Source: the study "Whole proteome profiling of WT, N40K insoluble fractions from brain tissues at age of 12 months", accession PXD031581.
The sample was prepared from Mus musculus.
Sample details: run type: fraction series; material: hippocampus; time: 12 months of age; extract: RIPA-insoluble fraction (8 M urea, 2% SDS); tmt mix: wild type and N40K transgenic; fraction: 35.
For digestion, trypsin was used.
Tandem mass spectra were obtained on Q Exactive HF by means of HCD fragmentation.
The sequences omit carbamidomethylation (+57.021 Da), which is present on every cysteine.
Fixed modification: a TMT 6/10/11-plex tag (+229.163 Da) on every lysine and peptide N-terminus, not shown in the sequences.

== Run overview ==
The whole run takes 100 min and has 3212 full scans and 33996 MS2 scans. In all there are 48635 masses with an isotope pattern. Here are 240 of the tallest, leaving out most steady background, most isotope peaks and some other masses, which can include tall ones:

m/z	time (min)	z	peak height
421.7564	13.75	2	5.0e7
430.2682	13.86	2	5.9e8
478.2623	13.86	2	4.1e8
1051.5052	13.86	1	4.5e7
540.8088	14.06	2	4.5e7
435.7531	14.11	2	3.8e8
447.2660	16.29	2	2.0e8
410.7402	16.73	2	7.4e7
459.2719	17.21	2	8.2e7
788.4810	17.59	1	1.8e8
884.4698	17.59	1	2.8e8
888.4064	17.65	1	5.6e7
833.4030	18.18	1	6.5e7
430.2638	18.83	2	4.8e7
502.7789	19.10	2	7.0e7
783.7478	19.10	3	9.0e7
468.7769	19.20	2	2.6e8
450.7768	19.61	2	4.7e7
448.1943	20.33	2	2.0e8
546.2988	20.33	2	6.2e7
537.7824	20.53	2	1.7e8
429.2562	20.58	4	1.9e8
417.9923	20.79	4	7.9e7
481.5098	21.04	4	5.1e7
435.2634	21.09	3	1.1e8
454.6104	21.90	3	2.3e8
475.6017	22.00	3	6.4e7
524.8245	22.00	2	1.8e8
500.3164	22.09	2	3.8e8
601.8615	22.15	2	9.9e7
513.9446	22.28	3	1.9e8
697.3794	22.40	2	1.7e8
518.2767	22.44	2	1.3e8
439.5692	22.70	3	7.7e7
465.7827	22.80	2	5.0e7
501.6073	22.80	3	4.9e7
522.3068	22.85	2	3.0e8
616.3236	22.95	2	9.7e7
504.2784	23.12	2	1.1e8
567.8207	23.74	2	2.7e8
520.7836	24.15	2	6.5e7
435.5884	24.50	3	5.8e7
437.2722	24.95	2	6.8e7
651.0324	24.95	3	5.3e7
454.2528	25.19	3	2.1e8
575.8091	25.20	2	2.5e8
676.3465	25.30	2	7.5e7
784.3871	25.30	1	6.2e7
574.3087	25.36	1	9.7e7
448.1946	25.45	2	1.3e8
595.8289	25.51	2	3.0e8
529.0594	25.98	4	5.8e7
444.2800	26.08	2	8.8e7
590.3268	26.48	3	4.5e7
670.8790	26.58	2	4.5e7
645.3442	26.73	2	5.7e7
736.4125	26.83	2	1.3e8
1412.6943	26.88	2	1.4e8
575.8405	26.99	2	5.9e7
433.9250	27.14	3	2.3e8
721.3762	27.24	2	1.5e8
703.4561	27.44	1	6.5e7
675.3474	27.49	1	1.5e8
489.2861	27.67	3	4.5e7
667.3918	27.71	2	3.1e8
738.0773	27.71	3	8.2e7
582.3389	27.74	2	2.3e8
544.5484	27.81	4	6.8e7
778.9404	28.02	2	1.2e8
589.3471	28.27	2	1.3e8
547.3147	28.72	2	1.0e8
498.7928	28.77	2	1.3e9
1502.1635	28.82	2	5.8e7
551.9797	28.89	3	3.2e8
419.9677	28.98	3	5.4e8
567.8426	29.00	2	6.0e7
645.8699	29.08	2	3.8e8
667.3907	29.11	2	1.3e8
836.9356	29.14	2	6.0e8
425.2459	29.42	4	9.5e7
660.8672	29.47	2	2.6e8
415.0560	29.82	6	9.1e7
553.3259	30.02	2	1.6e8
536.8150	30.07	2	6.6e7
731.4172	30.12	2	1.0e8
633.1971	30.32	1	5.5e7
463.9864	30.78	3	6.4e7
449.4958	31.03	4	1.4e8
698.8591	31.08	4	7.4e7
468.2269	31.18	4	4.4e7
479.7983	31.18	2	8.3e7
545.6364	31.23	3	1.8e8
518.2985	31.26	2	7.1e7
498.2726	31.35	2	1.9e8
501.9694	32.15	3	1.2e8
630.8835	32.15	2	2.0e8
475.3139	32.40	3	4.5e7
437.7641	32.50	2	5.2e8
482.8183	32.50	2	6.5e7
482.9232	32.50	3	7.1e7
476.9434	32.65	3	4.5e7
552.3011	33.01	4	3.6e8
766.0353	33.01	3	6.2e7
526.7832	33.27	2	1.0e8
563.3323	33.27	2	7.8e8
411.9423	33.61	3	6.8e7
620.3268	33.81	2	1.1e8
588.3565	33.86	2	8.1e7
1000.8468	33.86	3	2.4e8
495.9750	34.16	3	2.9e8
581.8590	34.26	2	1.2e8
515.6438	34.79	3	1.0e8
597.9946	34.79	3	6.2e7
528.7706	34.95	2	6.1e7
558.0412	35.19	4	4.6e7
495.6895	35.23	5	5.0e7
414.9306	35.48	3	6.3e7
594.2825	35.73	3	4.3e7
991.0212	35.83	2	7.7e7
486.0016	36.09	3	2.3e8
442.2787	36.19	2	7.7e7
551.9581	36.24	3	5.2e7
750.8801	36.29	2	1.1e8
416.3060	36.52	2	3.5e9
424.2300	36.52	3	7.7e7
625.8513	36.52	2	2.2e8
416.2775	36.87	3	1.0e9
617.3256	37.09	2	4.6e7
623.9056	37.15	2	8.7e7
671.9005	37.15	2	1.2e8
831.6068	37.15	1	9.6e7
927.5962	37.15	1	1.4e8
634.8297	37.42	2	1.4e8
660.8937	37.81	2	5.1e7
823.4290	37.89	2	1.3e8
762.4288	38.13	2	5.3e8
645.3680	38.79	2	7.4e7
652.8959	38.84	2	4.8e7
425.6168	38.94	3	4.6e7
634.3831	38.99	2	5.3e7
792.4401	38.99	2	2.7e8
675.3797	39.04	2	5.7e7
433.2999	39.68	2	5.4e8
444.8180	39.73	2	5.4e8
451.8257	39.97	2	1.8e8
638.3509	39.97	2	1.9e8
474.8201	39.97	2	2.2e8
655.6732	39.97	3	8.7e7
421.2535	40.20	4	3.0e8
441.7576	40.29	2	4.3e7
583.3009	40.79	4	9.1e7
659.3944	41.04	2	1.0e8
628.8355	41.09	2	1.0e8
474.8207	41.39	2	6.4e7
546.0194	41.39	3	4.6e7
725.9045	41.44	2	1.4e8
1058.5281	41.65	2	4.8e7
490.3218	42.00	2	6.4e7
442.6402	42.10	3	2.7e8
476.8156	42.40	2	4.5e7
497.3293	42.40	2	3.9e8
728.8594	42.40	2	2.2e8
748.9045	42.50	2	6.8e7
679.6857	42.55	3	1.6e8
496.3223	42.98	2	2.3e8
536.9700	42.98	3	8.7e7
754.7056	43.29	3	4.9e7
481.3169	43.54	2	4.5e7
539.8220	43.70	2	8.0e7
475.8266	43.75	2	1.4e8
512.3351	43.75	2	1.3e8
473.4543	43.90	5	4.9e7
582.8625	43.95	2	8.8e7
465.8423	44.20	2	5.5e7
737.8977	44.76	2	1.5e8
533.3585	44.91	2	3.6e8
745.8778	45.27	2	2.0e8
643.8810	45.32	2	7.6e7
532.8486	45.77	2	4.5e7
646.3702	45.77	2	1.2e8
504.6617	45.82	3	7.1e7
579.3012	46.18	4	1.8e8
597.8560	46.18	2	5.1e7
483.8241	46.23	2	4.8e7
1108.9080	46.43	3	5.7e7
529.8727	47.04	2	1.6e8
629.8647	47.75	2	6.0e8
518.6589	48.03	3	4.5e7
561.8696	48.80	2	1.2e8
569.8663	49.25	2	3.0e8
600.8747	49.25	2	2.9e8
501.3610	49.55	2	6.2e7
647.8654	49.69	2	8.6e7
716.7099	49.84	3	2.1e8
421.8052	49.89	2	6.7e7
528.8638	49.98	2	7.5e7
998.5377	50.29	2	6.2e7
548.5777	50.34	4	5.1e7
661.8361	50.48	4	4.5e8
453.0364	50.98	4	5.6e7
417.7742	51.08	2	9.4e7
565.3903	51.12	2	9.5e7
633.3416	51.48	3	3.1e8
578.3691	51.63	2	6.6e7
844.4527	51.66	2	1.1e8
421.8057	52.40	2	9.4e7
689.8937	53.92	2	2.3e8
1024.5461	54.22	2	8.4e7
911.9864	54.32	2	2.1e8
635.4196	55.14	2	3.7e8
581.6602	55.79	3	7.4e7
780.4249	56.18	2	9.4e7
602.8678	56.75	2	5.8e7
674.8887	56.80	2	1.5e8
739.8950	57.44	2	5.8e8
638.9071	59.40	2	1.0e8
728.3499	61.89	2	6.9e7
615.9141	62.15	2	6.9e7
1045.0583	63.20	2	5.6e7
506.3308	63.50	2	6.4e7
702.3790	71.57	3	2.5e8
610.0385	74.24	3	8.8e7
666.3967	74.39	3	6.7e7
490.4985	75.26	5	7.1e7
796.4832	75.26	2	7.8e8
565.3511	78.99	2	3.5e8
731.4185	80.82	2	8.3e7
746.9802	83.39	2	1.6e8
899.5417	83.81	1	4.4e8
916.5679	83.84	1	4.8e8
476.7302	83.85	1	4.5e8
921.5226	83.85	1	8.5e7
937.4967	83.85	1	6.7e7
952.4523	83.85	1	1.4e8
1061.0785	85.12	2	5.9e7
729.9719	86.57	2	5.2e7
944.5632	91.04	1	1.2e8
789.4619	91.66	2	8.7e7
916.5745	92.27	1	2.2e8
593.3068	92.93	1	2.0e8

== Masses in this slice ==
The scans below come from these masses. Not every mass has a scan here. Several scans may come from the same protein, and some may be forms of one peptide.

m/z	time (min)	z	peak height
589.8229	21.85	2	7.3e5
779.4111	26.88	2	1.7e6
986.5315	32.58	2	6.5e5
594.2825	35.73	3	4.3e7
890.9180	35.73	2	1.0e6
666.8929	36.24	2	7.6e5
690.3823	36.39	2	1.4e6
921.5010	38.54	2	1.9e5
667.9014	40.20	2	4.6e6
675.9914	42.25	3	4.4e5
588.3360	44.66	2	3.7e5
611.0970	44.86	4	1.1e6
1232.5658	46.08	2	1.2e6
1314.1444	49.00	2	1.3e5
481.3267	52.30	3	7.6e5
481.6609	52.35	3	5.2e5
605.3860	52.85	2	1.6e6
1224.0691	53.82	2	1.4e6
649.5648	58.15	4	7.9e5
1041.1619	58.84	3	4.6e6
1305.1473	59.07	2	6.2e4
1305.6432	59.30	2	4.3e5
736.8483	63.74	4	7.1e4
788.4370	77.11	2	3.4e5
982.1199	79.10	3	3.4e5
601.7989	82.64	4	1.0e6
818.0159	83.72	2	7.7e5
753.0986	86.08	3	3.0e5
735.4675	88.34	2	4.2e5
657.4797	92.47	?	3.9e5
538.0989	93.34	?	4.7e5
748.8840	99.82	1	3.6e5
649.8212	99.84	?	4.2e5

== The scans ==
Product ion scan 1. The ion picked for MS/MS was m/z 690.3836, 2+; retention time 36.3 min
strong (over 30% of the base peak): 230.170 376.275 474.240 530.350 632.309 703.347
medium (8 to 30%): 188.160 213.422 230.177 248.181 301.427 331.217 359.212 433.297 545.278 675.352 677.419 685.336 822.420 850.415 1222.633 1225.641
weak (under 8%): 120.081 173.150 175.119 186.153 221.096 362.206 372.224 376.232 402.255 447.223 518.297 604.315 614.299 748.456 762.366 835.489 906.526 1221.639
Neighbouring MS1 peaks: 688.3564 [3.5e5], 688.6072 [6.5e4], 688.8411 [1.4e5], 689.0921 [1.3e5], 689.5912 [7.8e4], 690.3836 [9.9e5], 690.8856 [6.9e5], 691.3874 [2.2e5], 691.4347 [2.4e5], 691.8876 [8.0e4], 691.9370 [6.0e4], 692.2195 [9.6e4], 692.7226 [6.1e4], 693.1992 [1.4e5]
Interpretation: EDASAFPGK [0.99]
Peak assignments: 230.170 whole tag, 530.350 y3, 474.240 b2, 703.347 b5, 632.309 b4, 376.275 y1, 850.415 b6, 359.212 b1, 822.420 a6, 677.419 y4, 675.352 a5, 545.278 b3, 331.217 a1, 685.336 b5-18, 433.297 y2, 614.299 b4-18, 906.526 y7, 604.315 a4, 120.081 F immonium, 835.489 y6, 748.456 y5

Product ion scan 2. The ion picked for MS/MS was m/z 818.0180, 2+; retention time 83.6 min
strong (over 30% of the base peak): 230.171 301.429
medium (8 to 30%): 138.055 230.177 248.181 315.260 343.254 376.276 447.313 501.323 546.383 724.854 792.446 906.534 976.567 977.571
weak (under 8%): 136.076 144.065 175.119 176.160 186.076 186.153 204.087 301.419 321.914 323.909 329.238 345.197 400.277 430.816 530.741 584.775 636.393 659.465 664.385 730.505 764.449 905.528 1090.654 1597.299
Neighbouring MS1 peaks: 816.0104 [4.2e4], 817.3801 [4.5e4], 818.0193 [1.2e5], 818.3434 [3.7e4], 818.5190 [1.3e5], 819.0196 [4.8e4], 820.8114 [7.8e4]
Interpretation: IGTYQLAIVAK [0.99]
Peak assignments: 230.171 whole tag, 376.276 y1, 977.571 b7 iso1, 792.446 b5, 976.567 b7, 546.383 y3, 315.260 a1, 343.254 b1, 501.323 b3, 447.313 y2, 400.277 b2, 664.385 b4, 730.505 y5, 636.393 a4, 764.449 a5, 136.076 Y immonium, 659.465 y4, 905.528 b6

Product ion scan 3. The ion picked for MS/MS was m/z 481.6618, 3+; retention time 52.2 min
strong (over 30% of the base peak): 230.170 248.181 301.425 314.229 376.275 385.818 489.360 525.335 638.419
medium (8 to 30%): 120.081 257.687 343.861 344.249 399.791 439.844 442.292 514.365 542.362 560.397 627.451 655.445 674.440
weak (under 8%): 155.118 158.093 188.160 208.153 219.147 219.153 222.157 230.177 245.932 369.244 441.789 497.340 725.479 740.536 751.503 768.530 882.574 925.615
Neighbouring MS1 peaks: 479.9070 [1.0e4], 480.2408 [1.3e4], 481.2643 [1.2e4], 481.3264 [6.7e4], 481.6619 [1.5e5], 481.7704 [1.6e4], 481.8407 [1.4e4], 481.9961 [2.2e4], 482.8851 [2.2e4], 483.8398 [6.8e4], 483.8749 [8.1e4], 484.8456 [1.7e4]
Interpretation: RGVLLNALK as its M+1 isotope [0.99]
Peak assignments: 376.275 y1, 230.170 whole tag, 525.335 b3-17, 489.360 y2, 638.419 b4-17, 655.445 b4, 560.397 y3, 542.362 b3, 627.451 a4, 674.440 y4, 442.292 y6-17^2, 514.365 a3, 441.789 b6^2, 751.503 b5-17, 882.574 b6, 768.530 b5, 740.536 a5

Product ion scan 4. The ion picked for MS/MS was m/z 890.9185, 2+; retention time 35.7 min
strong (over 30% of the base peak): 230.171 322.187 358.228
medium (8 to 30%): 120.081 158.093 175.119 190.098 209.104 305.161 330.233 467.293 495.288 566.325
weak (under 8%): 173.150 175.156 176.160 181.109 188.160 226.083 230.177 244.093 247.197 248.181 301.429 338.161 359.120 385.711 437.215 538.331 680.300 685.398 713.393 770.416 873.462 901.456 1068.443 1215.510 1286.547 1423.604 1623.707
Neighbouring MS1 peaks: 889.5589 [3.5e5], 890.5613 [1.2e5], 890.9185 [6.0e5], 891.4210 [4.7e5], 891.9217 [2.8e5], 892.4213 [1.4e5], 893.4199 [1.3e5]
Interpretation: QHAFGMAENEDFR [0.99]
Peak assignments: 322.187 y2, 230.171 whole tag, 358.228 b1, 495.288 b2, 175.119 y1, 330.233 a1, 120.081 F immonium, 566.325 b3, 467.293 a2, 305.161 y2-17, 158.093 y1-17, 209.104 internal-HA, 1286.547 y11, 680.300 y5, 770.416 b5, 1215.510 y10, 181.109 internal-HA-28, 437.215 y3, 1068.443 y9, 538.331 a3, 244.093 internal-EN, 901.456 b6, 713.393 b4, 685.398 a4, 1423.604 y12, 873.462 a6, 359.120 internal-NED, 226.083 internal-EN-18

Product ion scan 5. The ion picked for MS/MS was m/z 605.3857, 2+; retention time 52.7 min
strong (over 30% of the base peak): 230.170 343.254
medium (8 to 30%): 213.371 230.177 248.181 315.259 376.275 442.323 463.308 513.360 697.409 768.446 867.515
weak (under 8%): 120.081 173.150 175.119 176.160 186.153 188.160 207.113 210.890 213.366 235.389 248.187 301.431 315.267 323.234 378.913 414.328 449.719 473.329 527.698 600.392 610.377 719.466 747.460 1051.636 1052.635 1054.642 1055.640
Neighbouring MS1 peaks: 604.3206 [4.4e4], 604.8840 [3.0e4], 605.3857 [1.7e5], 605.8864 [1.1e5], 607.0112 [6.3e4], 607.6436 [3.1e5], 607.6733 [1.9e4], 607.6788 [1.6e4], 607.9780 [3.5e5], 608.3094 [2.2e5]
Interpretation: IVASFSK [0.99]
Peak assignments: 230.170 whole tag, 343.254 b1, 315.259 a1, 442.323 b2, 768.446 y5, 376.275 y1, 513.360 b3, 463.308 y2, 697.409 y4, 867.515 y6, 600.392 b4, 610.377 y3, 120.081 F immonium, 414.328 a2, 719.466 a5, 747.460 b5

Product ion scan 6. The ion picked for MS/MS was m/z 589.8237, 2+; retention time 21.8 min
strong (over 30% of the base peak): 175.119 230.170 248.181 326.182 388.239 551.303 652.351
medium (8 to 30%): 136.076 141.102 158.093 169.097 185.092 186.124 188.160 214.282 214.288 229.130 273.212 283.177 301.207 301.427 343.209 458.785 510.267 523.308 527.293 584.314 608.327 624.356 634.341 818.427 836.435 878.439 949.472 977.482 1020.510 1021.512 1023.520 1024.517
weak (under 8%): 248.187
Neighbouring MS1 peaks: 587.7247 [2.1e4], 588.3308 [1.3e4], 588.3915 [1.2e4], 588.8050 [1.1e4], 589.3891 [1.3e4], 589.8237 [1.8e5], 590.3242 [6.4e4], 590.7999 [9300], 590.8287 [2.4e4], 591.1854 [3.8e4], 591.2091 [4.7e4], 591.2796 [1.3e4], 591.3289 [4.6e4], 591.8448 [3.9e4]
Interpretation: ASYTPSPAR [0.99]
Peak assignments: 230.170 whole tag, 175.119 y1, 652.351 b4, 326.182 y3-17, 551.303 b3, 388.239 b2, 301.207 b1, 273.212 a1, 527.293 y5, 169.097 internal-PA, 158.093 y1-17, 141.102 internal-PA-28, 624.356 a4, 523.308 a3, 878.439 y8, 229.130 y2-17, 510.267 y5-17, 343.209 y3, 634.341 b4-18, 136.076 Y immonium, 836.435 b6, 185.092 internal-PS, 818.427 b6-18

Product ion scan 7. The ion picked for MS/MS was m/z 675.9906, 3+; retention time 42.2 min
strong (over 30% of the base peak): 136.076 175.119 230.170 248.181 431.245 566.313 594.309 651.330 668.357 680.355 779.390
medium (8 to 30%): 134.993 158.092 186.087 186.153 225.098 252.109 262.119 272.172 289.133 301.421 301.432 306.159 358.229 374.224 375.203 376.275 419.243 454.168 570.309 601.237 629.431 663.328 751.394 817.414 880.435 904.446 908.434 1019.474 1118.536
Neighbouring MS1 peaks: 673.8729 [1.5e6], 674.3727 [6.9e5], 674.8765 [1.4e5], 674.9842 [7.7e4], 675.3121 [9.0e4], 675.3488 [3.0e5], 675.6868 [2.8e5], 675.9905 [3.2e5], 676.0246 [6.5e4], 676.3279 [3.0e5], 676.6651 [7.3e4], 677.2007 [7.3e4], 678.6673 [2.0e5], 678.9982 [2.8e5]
Interpretation: GSGYGQEVDSHNFIMR [0.90]
Peak assignments: 230.170 whole tag, 431.245 b3, 594.309 b4, 566.313 y4, 175.119 y1, 136.076 Y immonium, 779.390 b6, 680.355 y5, 651.330 b5, 908.434 b7, 1019.474 y8, 289.133 y2-17, 904.446 y7, 419.243 y3, 225.098 internal-SH, 880.435 a7, 751.394 a6, 306.159 y2, 817.414 y6, 262.119 internal-NF, 663.328 y5-17, 158.092 y1-17, 454.168 internal-DSHN, 374.224 b2, 375.203 internal-NFI, 186.087 internal-GQ, 1118.536 y9, 252.109 internal-HN

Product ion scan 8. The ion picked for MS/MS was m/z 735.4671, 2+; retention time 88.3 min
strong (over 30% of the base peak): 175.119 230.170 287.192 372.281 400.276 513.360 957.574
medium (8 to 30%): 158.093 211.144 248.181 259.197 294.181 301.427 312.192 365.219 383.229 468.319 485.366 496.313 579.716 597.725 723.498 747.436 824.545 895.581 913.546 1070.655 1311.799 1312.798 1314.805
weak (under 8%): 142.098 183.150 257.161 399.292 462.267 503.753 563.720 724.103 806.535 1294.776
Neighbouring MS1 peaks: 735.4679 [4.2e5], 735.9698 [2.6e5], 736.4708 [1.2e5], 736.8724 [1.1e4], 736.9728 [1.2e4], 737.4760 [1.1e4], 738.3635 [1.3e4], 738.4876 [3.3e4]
Interpretation: GIIPLTAISTVR [0.99]
Peak assignments: 400.276 b2, 513.360 b3, 372.281 a2, 287.192 b1, 957.574 y9, 175.119 y1, 230.170 whole tag, 294.181 internal-PLT-18, 383.229 internal-PLTA, 723.498 b5, 485.366 a3, 496.313 internal-PLTAI, 895.581 b7, 824.545 b6, 312.192 internal-PLT, 365.219 y7-18^2, 158.093 y1-17, 259.197 a1, 1070.655 y10, 747.436 y7, 211.144 internal-IP, 183.150 internal-IP-28, 806.535 b6-18, 257.161 y2-17, 462.267 y4

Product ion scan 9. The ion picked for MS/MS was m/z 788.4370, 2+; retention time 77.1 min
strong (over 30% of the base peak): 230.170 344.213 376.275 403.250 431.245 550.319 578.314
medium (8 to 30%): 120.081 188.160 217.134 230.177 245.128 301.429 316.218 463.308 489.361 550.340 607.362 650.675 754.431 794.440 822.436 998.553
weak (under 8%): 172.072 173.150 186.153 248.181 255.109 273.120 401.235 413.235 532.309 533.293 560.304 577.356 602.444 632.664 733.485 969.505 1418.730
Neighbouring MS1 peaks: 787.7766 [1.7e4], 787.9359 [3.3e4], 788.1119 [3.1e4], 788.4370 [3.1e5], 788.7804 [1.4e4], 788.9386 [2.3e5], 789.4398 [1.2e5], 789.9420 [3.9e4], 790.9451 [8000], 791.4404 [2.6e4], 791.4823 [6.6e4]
Interpretation: NSFPFFGSSK [0.99]
Peak assignments: 230.170 whole tag, 431.245 b2, 403.250 a2, 344.213 b1, 550.319 a3, 578.314 b3, 376.275 y1, 998.553 y7, 607.362 y4, 754.431 y5, 463.308 y2, 217.134 internal-FP-28, 794.440 a5, 120.081 F immonium, 316.218 a1, 245.128 internal-FP, 822.436 b5, 550.340 y3, 413.235 b2-18, 560.304 b3-18, 969.505 b6

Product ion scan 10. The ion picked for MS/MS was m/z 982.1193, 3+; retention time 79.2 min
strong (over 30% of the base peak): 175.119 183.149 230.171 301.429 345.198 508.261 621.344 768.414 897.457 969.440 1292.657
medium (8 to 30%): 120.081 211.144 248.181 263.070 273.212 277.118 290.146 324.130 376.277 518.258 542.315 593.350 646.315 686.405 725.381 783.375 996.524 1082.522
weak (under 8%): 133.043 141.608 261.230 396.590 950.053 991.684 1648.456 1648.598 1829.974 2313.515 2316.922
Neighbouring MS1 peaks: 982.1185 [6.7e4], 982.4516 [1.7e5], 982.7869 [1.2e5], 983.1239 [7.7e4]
Interpretation: DYIFEVM[+15.9949]DCSM[+15.9949]PLIGEHQVEDR [0.99]
Peak assignments: 897.457 b5, 621.344 b3, 175.119 y1, 768.414 b4, 969.440 y8, 183.149 internal-PL-28, 508.261 b2, 345.198 b1, 230.171 whole tag, 1292.657 y11, 996.524 b6, 1082.522 y9, 120.081 F immonium, 211.144 internal-PL, 593.350 a3, 783.375 y6, 290.146 y2, 324.130 internal-GEH, 263.070 internal-M[+15.9949]D, 277.118 internal-FE, 518.258 y4, 646.315 y5, 133.043 C(cam) immonium

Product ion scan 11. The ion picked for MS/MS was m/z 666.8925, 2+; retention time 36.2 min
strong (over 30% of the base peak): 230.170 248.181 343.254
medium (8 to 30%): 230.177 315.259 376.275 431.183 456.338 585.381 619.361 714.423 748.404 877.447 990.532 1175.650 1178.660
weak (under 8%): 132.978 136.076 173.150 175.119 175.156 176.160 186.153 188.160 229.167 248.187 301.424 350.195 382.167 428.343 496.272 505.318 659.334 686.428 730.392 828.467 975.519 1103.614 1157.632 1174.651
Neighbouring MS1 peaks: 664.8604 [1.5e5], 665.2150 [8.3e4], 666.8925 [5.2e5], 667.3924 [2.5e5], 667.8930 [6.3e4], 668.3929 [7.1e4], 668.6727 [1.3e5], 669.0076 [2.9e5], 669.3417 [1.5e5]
Interpretation: LIEENEK [0.99]
Peak assignments: 230.170 whole tag, 343.254 b1, 315.259 a1, 376.275 y1, 585.381 b3, 456.338 b2, 877.447 y5, 748.404 y4, 619.361 y3, 714.423 b4, 990.532 y6, 505.318 y2, 828.467 b5, 428.343 a2, 686.428 a4, 730.392 y4-18

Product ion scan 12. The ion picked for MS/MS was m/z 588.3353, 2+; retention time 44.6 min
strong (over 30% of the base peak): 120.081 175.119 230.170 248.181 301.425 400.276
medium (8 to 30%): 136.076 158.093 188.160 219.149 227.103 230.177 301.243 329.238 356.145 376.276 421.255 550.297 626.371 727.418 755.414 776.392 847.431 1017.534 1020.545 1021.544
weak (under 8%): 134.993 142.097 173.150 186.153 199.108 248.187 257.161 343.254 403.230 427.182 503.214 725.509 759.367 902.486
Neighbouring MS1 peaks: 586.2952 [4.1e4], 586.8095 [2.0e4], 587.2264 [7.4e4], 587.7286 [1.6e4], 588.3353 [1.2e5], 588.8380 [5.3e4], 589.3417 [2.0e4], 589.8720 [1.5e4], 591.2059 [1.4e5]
Interpretation: VAPEEFVR [0.99]
Peak assignments: 230.170 whole tag, 175.119 y1, 120.081 F immonium, 400.276 b2, 755.414 b5, 329.238 b1, 301.243 a1, 626.371 b4, 356.145 internal-PEE, 421.255 y3, 550.297 y4, 227.103 internal-PE, 158.093 y1-17, 847.431 y7, 776.392 y6, 727.418 a5, 257.161 y2-17, 427.182 internal-APEE, 902.486 b6, 759.367 y6-17, 503.214 internal-PEEF, 199.108 internal-PE-28

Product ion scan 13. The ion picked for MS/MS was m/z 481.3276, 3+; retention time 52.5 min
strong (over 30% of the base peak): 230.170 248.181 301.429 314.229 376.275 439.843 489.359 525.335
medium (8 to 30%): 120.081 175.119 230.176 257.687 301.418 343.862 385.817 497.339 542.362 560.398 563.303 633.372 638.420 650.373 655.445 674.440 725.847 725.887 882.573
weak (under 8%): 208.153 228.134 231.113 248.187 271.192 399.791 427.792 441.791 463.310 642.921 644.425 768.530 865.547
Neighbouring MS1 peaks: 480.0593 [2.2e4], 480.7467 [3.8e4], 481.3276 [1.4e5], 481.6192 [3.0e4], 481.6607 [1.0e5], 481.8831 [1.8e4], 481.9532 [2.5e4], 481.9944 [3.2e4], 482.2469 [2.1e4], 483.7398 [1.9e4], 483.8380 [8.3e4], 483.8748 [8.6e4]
Interpretation: RGVLLNALK [0.99]
Peak assignments: 230.170 whole tag, 376.275 y1, 489.359 y2, 525.335 b3-17, 638.420 b4-17, 655.445 b4, 560.398 y3, 674.440 y4, 882.573 b6, 542.362 b3, 865.547 b6-17, 441.791 b6^2, 768.530 b5

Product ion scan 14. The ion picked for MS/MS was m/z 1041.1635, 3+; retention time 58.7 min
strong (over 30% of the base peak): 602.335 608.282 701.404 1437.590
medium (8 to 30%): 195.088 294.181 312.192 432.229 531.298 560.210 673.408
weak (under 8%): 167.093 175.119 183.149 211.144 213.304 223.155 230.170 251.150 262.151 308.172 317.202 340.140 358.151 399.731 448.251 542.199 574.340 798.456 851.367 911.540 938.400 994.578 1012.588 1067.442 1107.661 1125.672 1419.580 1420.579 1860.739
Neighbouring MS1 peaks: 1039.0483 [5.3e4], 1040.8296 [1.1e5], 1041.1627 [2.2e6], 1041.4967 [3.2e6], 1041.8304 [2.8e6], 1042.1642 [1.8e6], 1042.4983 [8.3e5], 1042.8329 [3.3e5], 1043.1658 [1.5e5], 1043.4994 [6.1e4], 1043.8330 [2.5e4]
Interpretation: SDVAVPLTLHGYSDPGSEESGADCSVSR [0.99]
Peak assignments: 701.404 b5, 602.335 b4, 1437.590 y14, 608.282 y5, 432.229 b2, 294.181 internal-PLT-18, 531.298 b3, 195.088 internal-HG, 312.192 internal-PLT, 673.408 a5, 1012.588 b8, 994.578 b8-18, 938.400 y9, 211.144 internal-PL, 911.540 b7, 183.149 internal-PL-28, 175.119 y1, 230.170 whole tag, 1420.579 y14-18 iso1, 251.150 internal-LH, 574.340 a4, 1419.580 y14-18, 1067.442 y10, 1125.672 b9, 1107.661 b9-18, 798.456 b6, 851.367 y8, 167.093 internal-HG-28, 358.151 internal-HGY, 308.172 internal-LHG, 317.202 b1, 448.251 y4, 262.151 y2, 223.155 internal-LH-28

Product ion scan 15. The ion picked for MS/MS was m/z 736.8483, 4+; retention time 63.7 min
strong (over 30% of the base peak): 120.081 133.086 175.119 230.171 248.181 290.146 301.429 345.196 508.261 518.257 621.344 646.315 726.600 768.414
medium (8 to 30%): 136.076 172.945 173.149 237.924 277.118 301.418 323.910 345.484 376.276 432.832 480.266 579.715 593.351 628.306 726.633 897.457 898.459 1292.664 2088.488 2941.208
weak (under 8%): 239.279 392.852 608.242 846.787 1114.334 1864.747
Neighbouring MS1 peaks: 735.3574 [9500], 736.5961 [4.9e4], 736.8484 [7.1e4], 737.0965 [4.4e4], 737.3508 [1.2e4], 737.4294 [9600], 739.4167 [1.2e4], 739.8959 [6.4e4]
The same neutral mass as scan 10, in a different charge state, but 15 min earlier. Shared peaks include scan 10's b3, b4, b5, y1, y2, y4, y5 and y11.
Interpretation: DYIFEVM[+15.9949]DCSM[+15.9949]PLIGEHQVEDR [0.90]
Peak assignments: 508.261 b2, 175.119 y1, 120.081 F immonium, 345.196 b1, 621.344 b3, 290.146 y2, 230.171 whole tag, 768.414 b4, 518.257 y4, 646.315 y5, 136.076 Y immonium, 898.459 b5 iso1, 480.266 a2, 897.457 b5, 628.306 y5-18, 1292.664 y11, 593.351 a3, 277.118 internal-FE

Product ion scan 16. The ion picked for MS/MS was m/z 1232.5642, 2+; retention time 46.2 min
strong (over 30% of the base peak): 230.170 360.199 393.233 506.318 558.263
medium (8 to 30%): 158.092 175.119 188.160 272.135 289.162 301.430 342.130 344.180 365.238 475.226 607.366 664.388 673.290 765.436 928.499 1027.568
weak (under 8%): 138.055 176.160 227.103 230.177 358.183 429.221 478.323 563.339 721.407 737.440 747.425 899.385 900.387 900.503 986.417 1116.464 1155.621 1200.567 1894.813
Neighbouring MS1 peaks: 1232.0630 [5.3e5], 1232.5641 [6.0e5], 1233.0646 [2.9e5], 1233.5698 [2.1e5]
Interpretation: YLTGTYVQEESPEDM[+15.9949]DAGGR as its M+1 isotope [0.90]
Peak assignments: 360.199 y4, 230.170 whole tag, 393.233 b1, 558.263 y6-64, 506.318 b2, 365.238 a1, 175.119 y1, 158.092 y1-17, 765.436 b5, 607.366 b3, 664.388 b4, 928.499 b6, 289.162 y3, 673.290 y7-64, 272.135 y3-17, 475.226 y5, 342.130 internal-PED, 1027.568 b7, 986.417 y10-64, 478.323 a2, 900.503 a6, 737.440 a5, 227.103 internal-PE, 900.387 y9-64 iso1, 899.385 y9-64, 1155.621 b8, 747.425 b5-18

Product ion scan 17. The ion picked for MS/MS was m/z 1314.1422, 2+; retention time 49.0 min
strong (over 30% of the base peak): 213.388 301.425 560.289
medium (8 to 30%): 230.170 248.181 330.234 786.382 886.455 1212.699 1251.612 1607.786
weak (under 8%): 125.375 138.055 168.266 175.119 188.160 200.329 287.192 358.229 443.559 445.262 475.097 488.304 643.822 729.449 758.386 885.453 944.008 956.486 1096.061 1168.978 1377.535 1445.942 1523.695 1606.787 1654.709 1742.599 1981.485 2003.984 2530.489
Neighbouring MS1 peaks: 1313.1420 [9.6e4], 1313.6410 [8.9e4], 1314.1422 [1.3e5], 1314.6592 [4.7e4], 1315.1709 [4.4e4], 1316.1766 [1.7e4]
Interpretation: GASDPEVAPWAP[+15.9949]GGAAGMAGAGAGAGAR as its M+2 isotope [0.65] or GASDPEVAPWAPGGAAGM[+15.9949]AGAGAGAGAR as its M+2 isotope [0.15]
These differ only in where the modification sits.
Peak assignments for the first candidate: 560.289 b4, 230.170 whole tag, 786.382 b6, 330.234 a2, 886.455 b7 iso1, 175.119 y1, 445.262 b3, 885.453 b7, 956.486 b8, 758.386 y10, 287.192 b1, 358.229 b2

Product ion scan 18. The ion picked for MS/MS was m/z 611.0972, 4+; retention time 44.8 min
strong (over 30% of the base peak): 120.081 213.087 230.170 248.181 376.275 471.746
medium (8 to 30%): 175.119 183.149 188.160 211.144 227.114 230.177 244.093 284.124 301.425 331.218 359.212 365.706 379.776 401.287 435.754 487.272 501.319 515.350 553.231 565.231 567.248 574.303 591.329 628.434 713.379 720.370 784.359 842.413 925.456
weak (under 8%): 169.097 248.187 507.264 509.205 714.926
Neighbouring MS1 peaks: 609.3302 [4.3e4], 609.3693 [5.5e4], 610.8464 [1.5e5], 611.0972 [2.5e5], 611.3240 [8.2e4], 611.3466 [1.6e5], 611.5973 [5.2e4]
Interpretation: EQSRPDAPITDQDILRK as its M+1 isotope [0.99]
Peak assignments: 230.170 whole tag, 471.746 b6^2, 376.275 y1, 628.434 y3-17, 713.379 b4-17, 487.272 b2, 379.776 y4^2, 359.212 b1, 515.350 y2-17, 501.319 y6^2, 720.370 b11^2, 925.456 b6-17, 574.303 b3, 331.218 a1, 365.706 b4^2, 284.124 internal-PDA, 507.264 b7^2

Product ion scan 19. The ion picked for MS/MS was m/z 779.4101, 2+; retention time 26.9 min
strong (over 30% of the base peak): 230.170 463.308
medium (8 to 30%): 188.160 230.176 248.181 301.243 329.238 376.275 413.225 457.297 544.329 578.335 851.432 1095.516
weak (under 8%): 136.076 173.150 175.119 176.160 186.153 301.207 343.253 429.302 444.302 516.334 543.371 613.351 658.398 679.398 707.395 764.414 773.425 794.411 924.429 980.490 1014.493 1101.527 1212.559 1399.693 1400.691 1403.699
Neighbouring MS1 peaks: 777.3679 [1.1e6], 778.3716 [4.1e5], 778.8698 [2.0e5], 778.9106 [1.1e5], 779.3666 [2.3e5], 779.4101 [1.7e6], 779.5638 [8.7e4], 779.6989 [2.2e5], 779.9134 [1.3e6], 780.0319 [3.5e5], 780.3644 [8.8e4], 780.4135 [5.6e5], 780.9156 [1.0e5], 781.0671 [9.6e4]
Interpretation: VQSYGSEDSK [0.99]
Peak assignments: 230.170 whole tag, 463.308 y2, 329.238 b1, 301.243 a1, 457.297 b2, 376.275 y1, 544.329 b3, 1095.516 b8, 578.335 y3, 1101.527 y8, 516.334 a3, 679.398 a4, 764.414 b5, 136.076 Y immonium, 1014.493 y7, 707.395 b4, 429.302 a2, 794.411 y5, 980.490 b7, 1212.559 y9-17

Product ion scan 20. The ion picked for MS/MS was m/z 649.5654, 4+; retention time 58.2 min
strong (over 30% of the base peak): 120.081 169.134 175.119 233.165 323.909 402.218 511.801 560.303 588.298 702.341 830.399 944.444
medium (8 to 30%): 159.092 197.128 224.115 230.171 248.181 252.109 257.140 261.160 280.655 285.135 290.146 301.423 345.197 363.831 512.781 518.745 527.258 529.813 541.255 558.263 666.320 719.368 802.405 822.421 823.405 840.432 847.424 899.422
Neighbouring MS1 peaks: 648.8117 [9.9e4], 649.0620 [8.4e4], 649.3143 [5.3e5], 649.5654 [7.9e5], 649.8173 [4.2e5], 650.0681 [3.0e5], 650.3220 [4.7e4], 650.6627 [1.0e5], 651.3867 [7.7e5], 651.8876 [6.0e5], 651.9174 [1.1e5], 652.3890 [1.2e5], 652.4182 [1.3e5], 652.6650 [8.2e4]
Interpretation: not identified

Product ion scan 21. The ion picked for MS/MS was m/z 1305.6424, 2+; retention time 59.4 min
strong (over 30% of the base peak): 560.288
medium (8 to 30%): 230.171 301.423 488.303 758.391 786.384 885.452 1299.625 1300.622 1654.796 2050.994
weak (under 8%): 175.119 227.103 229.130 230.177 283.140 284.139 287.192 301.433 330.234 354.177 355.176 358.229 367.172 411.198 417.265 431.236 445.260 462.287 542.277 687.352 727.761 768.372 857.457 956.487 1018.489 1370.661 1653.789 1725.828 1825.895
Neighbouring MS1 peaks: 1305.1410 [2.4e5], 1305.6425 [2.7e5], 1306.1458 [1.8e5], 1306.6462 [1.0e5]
Interpretation: GASDPEVAPWAPGGAAGMAGAGAGAGAR as its M+1 isotope [0.99]
Peak assignments: 560.288 b4, 786.384 b6, 1300.622 y17 iso1, 230.171 whole tag, 2050.994 b21, 1299.625 y17, 1654.796 y20 iso1, 885.452 b7, 758.391 y10, 956.487 b8, 358.229 b2, 857.457 a7, 445.260 b3, 284.139 internal-PW, 330.234 a2, 175.119 y1, 227.103 internal-PE, 354.177 internal-PGGAA, 1653.789 y20, 283.140 internal-APGG, 287.192 b1, 431.236 y5, 417.265 a3, 1370.661 y18, 411.198 internal-PGGAAG, 542.277 b4-18, 355.176 internal-APW, 687.352 y9, 229.130 y2-17, 768.372 b6-18

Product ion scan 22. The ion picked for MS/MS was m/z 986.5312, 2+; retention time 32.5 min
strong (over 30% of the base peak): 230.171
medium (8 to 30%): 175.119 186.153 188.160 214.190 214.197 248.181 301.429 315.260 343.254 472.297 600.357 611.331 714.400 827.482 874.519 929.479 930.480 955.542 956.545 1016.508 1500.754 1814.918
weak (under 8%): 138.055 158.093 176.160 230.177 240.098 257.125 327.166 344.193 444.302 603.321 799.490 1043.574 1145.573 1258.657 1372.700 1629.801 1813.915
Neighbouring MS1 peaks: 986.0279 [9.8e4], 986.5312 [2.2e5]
Interpretation: IEQNLQSPTQQQTAR as its M+1 isotope [0.90]
Peak assignments: 230.171 whole tag, 175.119 y1, 472.297 b2, 714.400 b4, 343.254 b1, 315.260 a1, 600.357 b3, 930.480 y8 iso1, 956.545 b6 iso1, 929.479 y8, 955.542 b6, 1016.508 y9, 827.482 b5, 444.302 a2, 327.166 internal-PTQ, 603.321 y5, 799.490 a5, 158.093 y1-17

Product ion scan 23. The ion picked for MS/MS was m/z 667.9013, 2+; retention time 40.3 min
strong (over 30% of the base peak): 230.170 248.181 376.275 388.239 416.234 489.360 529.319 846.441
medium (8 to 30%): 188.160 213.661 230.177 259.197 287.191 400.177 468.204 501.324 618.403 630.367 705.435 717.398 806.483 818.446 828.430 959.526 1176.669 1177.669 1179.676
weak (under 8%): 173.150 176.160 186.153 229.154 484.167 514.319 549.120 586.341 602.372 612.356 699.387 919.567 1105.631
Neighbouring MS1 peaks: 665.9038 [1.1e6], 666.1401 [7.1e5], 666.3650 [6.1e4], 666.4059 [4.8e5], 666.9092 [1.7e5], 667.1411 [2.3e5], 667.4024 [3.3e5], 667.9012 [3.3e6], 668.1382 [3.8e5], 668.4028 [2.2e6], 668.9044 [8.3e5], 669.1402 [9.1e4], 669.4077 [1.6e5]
Interpretation: GEITSEIK [0.99]
Peak assignments: 230.170 whole tag, 416.234 b2, 376.275 y1, 846.441 b6, 388.239 a2, 489.360 y2, 529.319 b3, 806.483 y5, 630.367 b4, 818.446 a6, 705.435 y4, 287.191 b1, 501.324 a3, 717.398 b5, 618.403 y3, 828.430 b6-18, 959.526 b7, 259.197 a1, 919.567 y6, 699.387 b5-18, 612.356 b4-18, 602.372 a4

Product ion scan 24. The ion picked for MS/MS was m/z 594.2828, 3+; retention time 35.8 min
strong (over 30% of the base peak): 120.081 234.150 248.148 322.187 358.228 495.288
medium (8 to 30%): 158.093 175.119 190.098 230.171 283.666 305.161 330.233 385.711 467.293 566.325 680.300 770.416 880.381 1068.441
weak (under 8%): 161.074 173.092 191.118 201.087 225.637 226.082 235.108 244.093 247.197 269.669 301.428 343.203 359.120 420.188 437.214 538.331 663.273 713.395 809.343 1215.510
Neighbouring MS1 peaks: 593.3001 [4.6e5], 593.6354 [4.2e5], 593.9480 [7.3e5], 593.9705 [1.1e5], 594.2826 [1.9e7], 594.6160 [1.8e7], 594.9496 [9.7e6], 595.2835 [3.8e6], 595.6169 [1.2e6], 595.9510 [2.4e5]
The same neutral mass as scan 4, in a different charge state and at about the same time. Recurring here: scan 4's b4, b5, y1, y2, y3, y5, y9 and y10.
Interpretation: QHAFGMAENEDFR [0.99]
Peak assignments: 322.187 y2, 120.081 F immonium, 495.288 b2, 358.228 b1, 248.148 b2^2, 175.119 y1, 566.325 b3, 467.293 a2, 385.711 b5^2, 283.666 b3^2, 158.093 y1-17, 305.161 y2-17, 330.233 a1, 230.171 whole tag, 880.381 y7, 770.416 b5, 680.300 y5, 1068.441 y9, 244.093 internal-EN, 201.087 internal-AE, 226.082 internal-EN-18, 713.395 b4, 437.214 y3, 809.343 y6, 173.092 internal-AE-28, 359.120 internal-NED, 538.331 a3, 1215.510 y10, 663.273 y5-17, 420.188 y3-17

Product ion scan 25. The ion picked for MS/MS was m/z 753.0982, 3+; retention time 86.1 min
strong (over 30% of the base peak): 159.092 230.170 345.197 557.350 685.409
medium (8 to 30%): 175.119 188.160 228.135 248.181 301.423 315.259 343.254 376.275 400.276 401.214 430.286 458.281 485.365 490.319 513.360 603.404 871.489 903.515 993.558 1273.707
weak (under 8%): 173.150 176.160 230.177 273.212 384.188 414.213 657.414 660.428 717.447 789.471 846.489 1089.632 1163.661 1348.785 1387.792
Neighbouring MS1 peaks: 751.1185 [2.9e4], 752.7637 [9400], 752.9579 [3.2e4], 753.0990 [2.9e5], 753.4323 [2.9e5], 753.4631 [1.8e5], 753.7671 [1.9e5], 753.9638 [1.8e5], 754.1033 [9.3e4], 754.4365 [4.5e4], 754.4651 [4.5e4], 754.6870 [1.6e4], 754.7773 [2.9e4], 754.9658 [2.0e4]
Interpretation: DIVQWLNASSGVKPER [0.99]
Peak assignments: 230.170 whole tag, 159.092 W immonium, 685.409 b4, 345.197 b1, 557.350 b3, 458.281 b2, 175.119 y1, 871.489 b5, 1273.707 y10, 401.214 y3, 228.135 internal-VQ, 430.286 a2, 657.414 a4, 384.188 y3-17, 414.213 internal-VQW
Probably mixed in: LGIFENLNK (2+, m/z 753.46): 376.275 y1, 400.276 b2, 490.319 y2, 513.360 b3, 603.404 y3, 660.428 b4, 717.447 y4, 789.471 b5, 846.489 y5, 903.515 b6, 993.558 y6, 1163.661 y8

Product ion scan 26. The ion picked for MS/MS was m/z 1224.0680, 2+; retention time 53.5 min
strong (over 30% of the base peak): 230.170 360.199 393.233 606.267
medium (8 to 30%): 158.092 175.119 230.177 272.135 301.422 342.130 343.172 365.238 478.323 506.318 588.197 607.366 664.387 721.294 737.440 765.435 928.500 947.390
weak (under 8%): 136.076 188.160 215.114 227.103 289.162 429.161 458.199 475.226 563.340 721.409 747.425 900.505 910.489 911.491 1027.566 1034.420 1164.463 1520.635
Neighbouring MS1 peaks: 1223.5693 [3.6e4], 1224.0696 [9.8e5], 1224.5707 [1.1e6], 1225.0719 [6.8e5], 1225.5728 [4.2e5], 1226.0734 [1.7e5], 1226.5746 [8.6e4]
Interpretation: YLTGTYVQEESPEDMDAGGR [0.99]
Peak assignments: 360.199 y4, 230.170 whole tag, 393.233 b1, 606.267 y6, 365.238 a1, 506.318 b2, 342.130 internal-PED, 765.435 b5, 607.366 b3, 158.092 y1-17, 175.119 y1, 928.500 b6, 721.294 y7, 664.387 b4, 343.172 y4-17, 478.323 a2, 737.440 a5, 947.390 y9, 272.135 y3-17, 588.197 internal-PEDMD, 1027.566 b7, 289.162 y3, 1034.420 y10, 136.076 Y immonium, 900.505 a6, 475.226 y5, 227.103 internal-PE, 747.425 b5-18, 458.199 y5-17, 429.161 internal-SPED, 215.114 y2-17, 910.489 b6-18

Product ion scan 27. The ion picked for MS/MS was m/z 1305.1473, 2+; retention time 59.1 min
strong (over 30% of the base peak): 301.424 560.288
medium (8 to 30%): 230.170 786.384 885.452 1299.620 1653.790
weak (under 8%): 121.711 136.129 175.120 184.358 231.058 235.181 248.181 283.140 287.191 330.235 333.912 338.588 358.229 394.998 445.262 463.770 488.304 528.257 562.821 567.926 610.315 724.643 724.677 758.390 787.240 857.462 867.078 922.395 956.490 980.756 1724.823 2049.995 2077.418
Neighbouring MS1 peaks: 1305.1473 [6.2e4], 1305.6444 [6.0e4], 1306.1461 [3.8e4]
Interpretation: GASDPEVAPWAPGGAAGMAGAGAGAGAR [0.90]
Peak assignments: 560.288 b4, 786.384 b6, 230.170 whole tag, 1299.620 y17, 885.452 b7, 1653.790 y20, 358.229 b2, 758.390 y10, 956.490 b8, 2049.995 y24, 1724.823 y21, 445.262 b3, 330.235 a2, 283.140 internal-APGG, 175.120 y1, 287.191 b1, 857.462 a7

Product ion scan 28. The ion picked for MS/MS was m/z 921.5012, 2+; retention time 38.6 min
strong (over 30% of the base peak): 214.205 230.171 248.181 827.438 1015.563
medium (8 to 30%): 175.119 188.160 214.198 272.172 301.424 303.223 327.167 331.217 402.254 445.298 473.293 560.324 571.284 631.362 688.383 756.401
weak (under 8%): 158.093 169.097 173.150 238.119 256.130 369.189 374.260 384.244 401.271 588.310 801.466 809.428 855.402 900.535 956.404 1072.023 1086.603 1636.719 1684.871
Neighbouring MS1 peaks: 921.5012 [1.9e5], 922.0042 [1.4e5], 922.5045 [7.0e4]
Interpretation: TAASAGLVDAPAPSAASR [0.99]
Peak assignments: 827.438 y9, 230.171 whole tag, 1015.563 b9, 331.217 b1, 402.254 b2, 688.383 b6, 560.324 b4, 175.119 y1, 631.362 b5, 756.401 y8, 473.293 b3, 571.284 y6-17, 327.167 internal-APSA, 303.223 a1, 445.298 a3, 374.260 a2, 588.310 y6, 809.428 y9-18, 801.466 b7, 169.097 internal-AP, 256.130 internal-APS, 238.119 internal-APS-18, 384.244 b2-18, 900.535 b8, 158.093 y1-17, 1086.603 b10

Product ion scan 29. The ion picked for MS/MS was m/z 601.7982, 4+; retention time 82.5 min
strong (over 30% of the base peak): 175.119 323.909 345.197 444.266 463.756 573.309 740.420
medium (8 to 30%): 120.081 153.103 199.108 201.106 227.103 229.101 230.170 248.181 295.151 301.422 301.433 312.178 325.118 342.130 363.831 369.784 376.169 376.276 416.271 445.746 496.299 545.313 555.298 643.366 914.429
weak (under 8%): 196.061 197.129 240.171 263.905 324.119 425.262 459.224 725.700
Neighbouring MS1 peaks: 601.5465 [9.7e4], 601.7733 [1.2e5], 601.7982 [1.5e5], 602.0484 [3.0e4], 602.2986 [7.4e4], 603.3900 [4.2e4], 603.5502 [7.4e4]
Interpretation: DVEPEDPMFLM[+15.9949]DPFAIHR [0.60] or DVEPEDPM[+15.9949]FLMDPFAIHR [0.30]
These differ only in where the modification sits.
Peak assignments for the first candidate: 573.309 b3, 345.197 b1, 740.420 y6, 444.266 b2, 175.119 y1, 416.271 a2, 342.130 internal-PED, 230.170 whole tag, 120.081 F immonium, 545.313 a3, 201.106 internal-PM-28, 229.101 internal-PM, 199.108 internal-EP-28, 496.299 y4, 227.103 internal-EP, 643.366 y5, 295.151 y2-17, 914.429 b6, 312.178 y2, 376.169 internal-PMF, 555.298 b3-18, 324.119 internal-PED-18, 425.262 y3

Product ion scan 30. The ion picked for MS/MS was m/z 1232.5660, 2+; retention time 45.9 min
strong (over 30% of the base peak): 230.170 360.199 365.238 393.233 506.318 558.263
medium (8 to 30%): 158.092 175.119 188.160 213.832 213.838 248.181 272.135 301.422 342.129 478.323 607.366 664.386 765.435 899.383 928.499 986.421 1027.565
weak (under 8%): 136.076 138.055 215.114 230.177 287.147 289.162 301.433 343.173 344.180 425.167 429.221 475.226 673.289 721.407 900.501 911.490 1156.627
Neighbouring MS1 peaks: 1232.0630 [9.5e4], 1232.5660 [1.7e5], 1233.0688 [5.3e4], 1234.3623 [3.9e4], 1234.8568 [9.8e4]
Interpretation: YLTGTYVQEESPEDM[+15.9949]DAGGR as its M+1 isotope [0.65] or YLTGTYVQEESP[+15.9949]EDMDAGGR as its M+1 isotope [0.35]
These differ only in where the modification sits.
Peak assignments for the first candidate: 360.199 y4, 230.170 whole tag, 393.233 b1, 558.263 y6-64, 365.238 a1, 506.318 b2, 607.366 b3, 765.435 b5, 175.119 y1, 928.499 b6, 158.092 y1-17, 986.421 y10-64, 1027.565 b7, 478.323 a2, 664.386 b4, 342.129 internal-PED, 272.135 y3-17, 899.383 y9-64, 475.226 y5, 900.501 a6, 673.289 y7-64, 136.076 Y immonium, 215.114 y2-17, 289.162 y3, 343.173 y4-17

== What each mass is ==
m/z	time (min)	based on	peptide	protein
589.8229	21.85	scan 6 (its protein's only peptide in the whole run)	ASYTPSPAR	Ess2 (rests on one peptide)
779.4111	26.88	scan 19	VQSYGSEDSK	Zc3h12b
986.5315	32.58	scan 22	IEQNLQSPTQQQTAR as its M+1 isotope	-
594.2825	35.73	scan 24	QHAFGMAENEDFR	Syn2
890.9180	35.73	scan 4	QHAFGMAENEDFR	Syn2
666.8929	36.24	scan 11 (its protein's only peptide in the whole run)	LIEENEK	Ncam2 (or a close relative) (rests on one peptide)
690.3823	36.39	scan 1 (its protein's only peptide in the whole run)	EDASAFPGK	Fhip2a (rests on one peptide)
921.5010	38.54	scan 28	TAASAGLVDAPAPSAASR	Syn2
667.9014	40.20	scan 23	GEITSEIK	Zc3h12b
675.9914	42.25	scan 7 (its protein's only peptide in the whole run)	GSGYGQEVDSHNFIMR	St3gal2 (rests on one peptide)
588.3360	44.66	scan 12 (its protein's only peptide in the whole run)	VAPEEFVR	Grik4 (rests on one peptide)
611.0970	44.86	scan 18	EQSRPDAPITDQDILRK as its M+1 isotope	Zc3h12b
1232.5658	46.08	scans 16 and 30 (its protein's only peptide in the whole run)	YLTGTYVQEESPEDM[+15.9949]DAGGR as its M+1 isotope	a variant or close relative of Agap3 (rests on one peptide)
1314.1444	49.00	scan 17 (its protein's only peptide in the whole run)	GASDPEVAPWAP[+15.9949]GGAAGMAGAGAGAGAR as its M+2 isotope (uncertain)	Mtch1, if the peptide is right (rests on one peptide)
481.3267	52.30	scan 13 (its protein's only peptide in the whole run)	RGVLLNALK	Ttll7 (rests on one peptide)
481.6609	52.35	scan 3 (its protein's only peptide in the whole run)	RGVLLNALK as its M+1 isotope	Ttll7 (rests on one peptide)
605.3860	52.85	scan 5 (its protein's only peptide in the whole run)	IVASFSK	Fbxo21 (rests on one peptide)
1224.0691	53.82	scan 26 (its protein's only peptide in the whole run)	YLTGTYVQEESPEDMDAGGR	a variant or close relative of Agap3 (rests on one peptide)
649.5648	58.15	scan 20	unknown	-
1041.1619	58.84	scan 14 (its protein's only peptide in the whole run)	SDVAVPLTLHGYSDPGSEESGADCSVSR	Map6d1 (rests on one peptide)
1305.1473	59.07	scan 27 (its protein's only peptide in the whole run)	GASDPEVAPWAPGGAAGMAGAGAGAGAR	Mtch1 (rests on one peptide)
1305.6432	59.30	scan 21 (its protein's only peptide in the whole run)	GASDPEVAPWAPGGAAGMAGAGAGAGAR as its M+1 isotope	Mtch1 (rests on one peptide)
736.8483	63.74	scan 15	DYIFEVM[+15.9949]DCSM[+15.9949]PLIGEHQVEDR	Syn2
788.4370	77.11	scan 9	NSFPFFGSSK	Rictor
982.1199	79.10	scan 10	DYIFEVM[+15.9949]DCSM[+15.9949]PLIGEHQVEDR	Syn2
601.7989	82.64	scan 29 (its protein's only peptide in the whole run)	DVEPEDPMFLM[+15.9949]DPFAIHR (site uncertain)	Mlf2 (rests on one peptide)
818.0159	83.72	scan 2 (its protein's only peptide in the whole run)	IGTYQLAIVAK	Mri1 (rests on one peptide)
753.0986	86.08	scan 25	DIVQWLNASSGVKPER	Rictor
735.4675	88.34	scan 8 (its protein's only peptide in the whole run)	GIIPLTAISTVR	Arap2 (rests on one peptide)
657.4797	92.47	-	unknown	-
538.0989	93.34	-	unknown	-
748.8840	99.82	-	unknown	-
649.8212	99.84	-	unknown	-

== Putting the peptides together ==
- Scans 4, 10, 15, 24 and 28: 3 peptides of Synapsin-2 (Syn2, Q64332). These scans cover residues 95-112, 188-200 and 383-404 of its 586 residues.
- Scans 9 and 25: 2 peptides of Rapamycin-insensitive companion of mTOR (Rictor, Q6QI06). These scans cover residues 629-644 and 1083-1092 of its 1708 residues.
- Scans 18, 19 and 23: 3 peptides of Zinc finger CCCH-type containing 12B (Zc3h12b, G3X9I7). These scans cover residues 239-255, 420-427 and 638-647 of its 835 residues.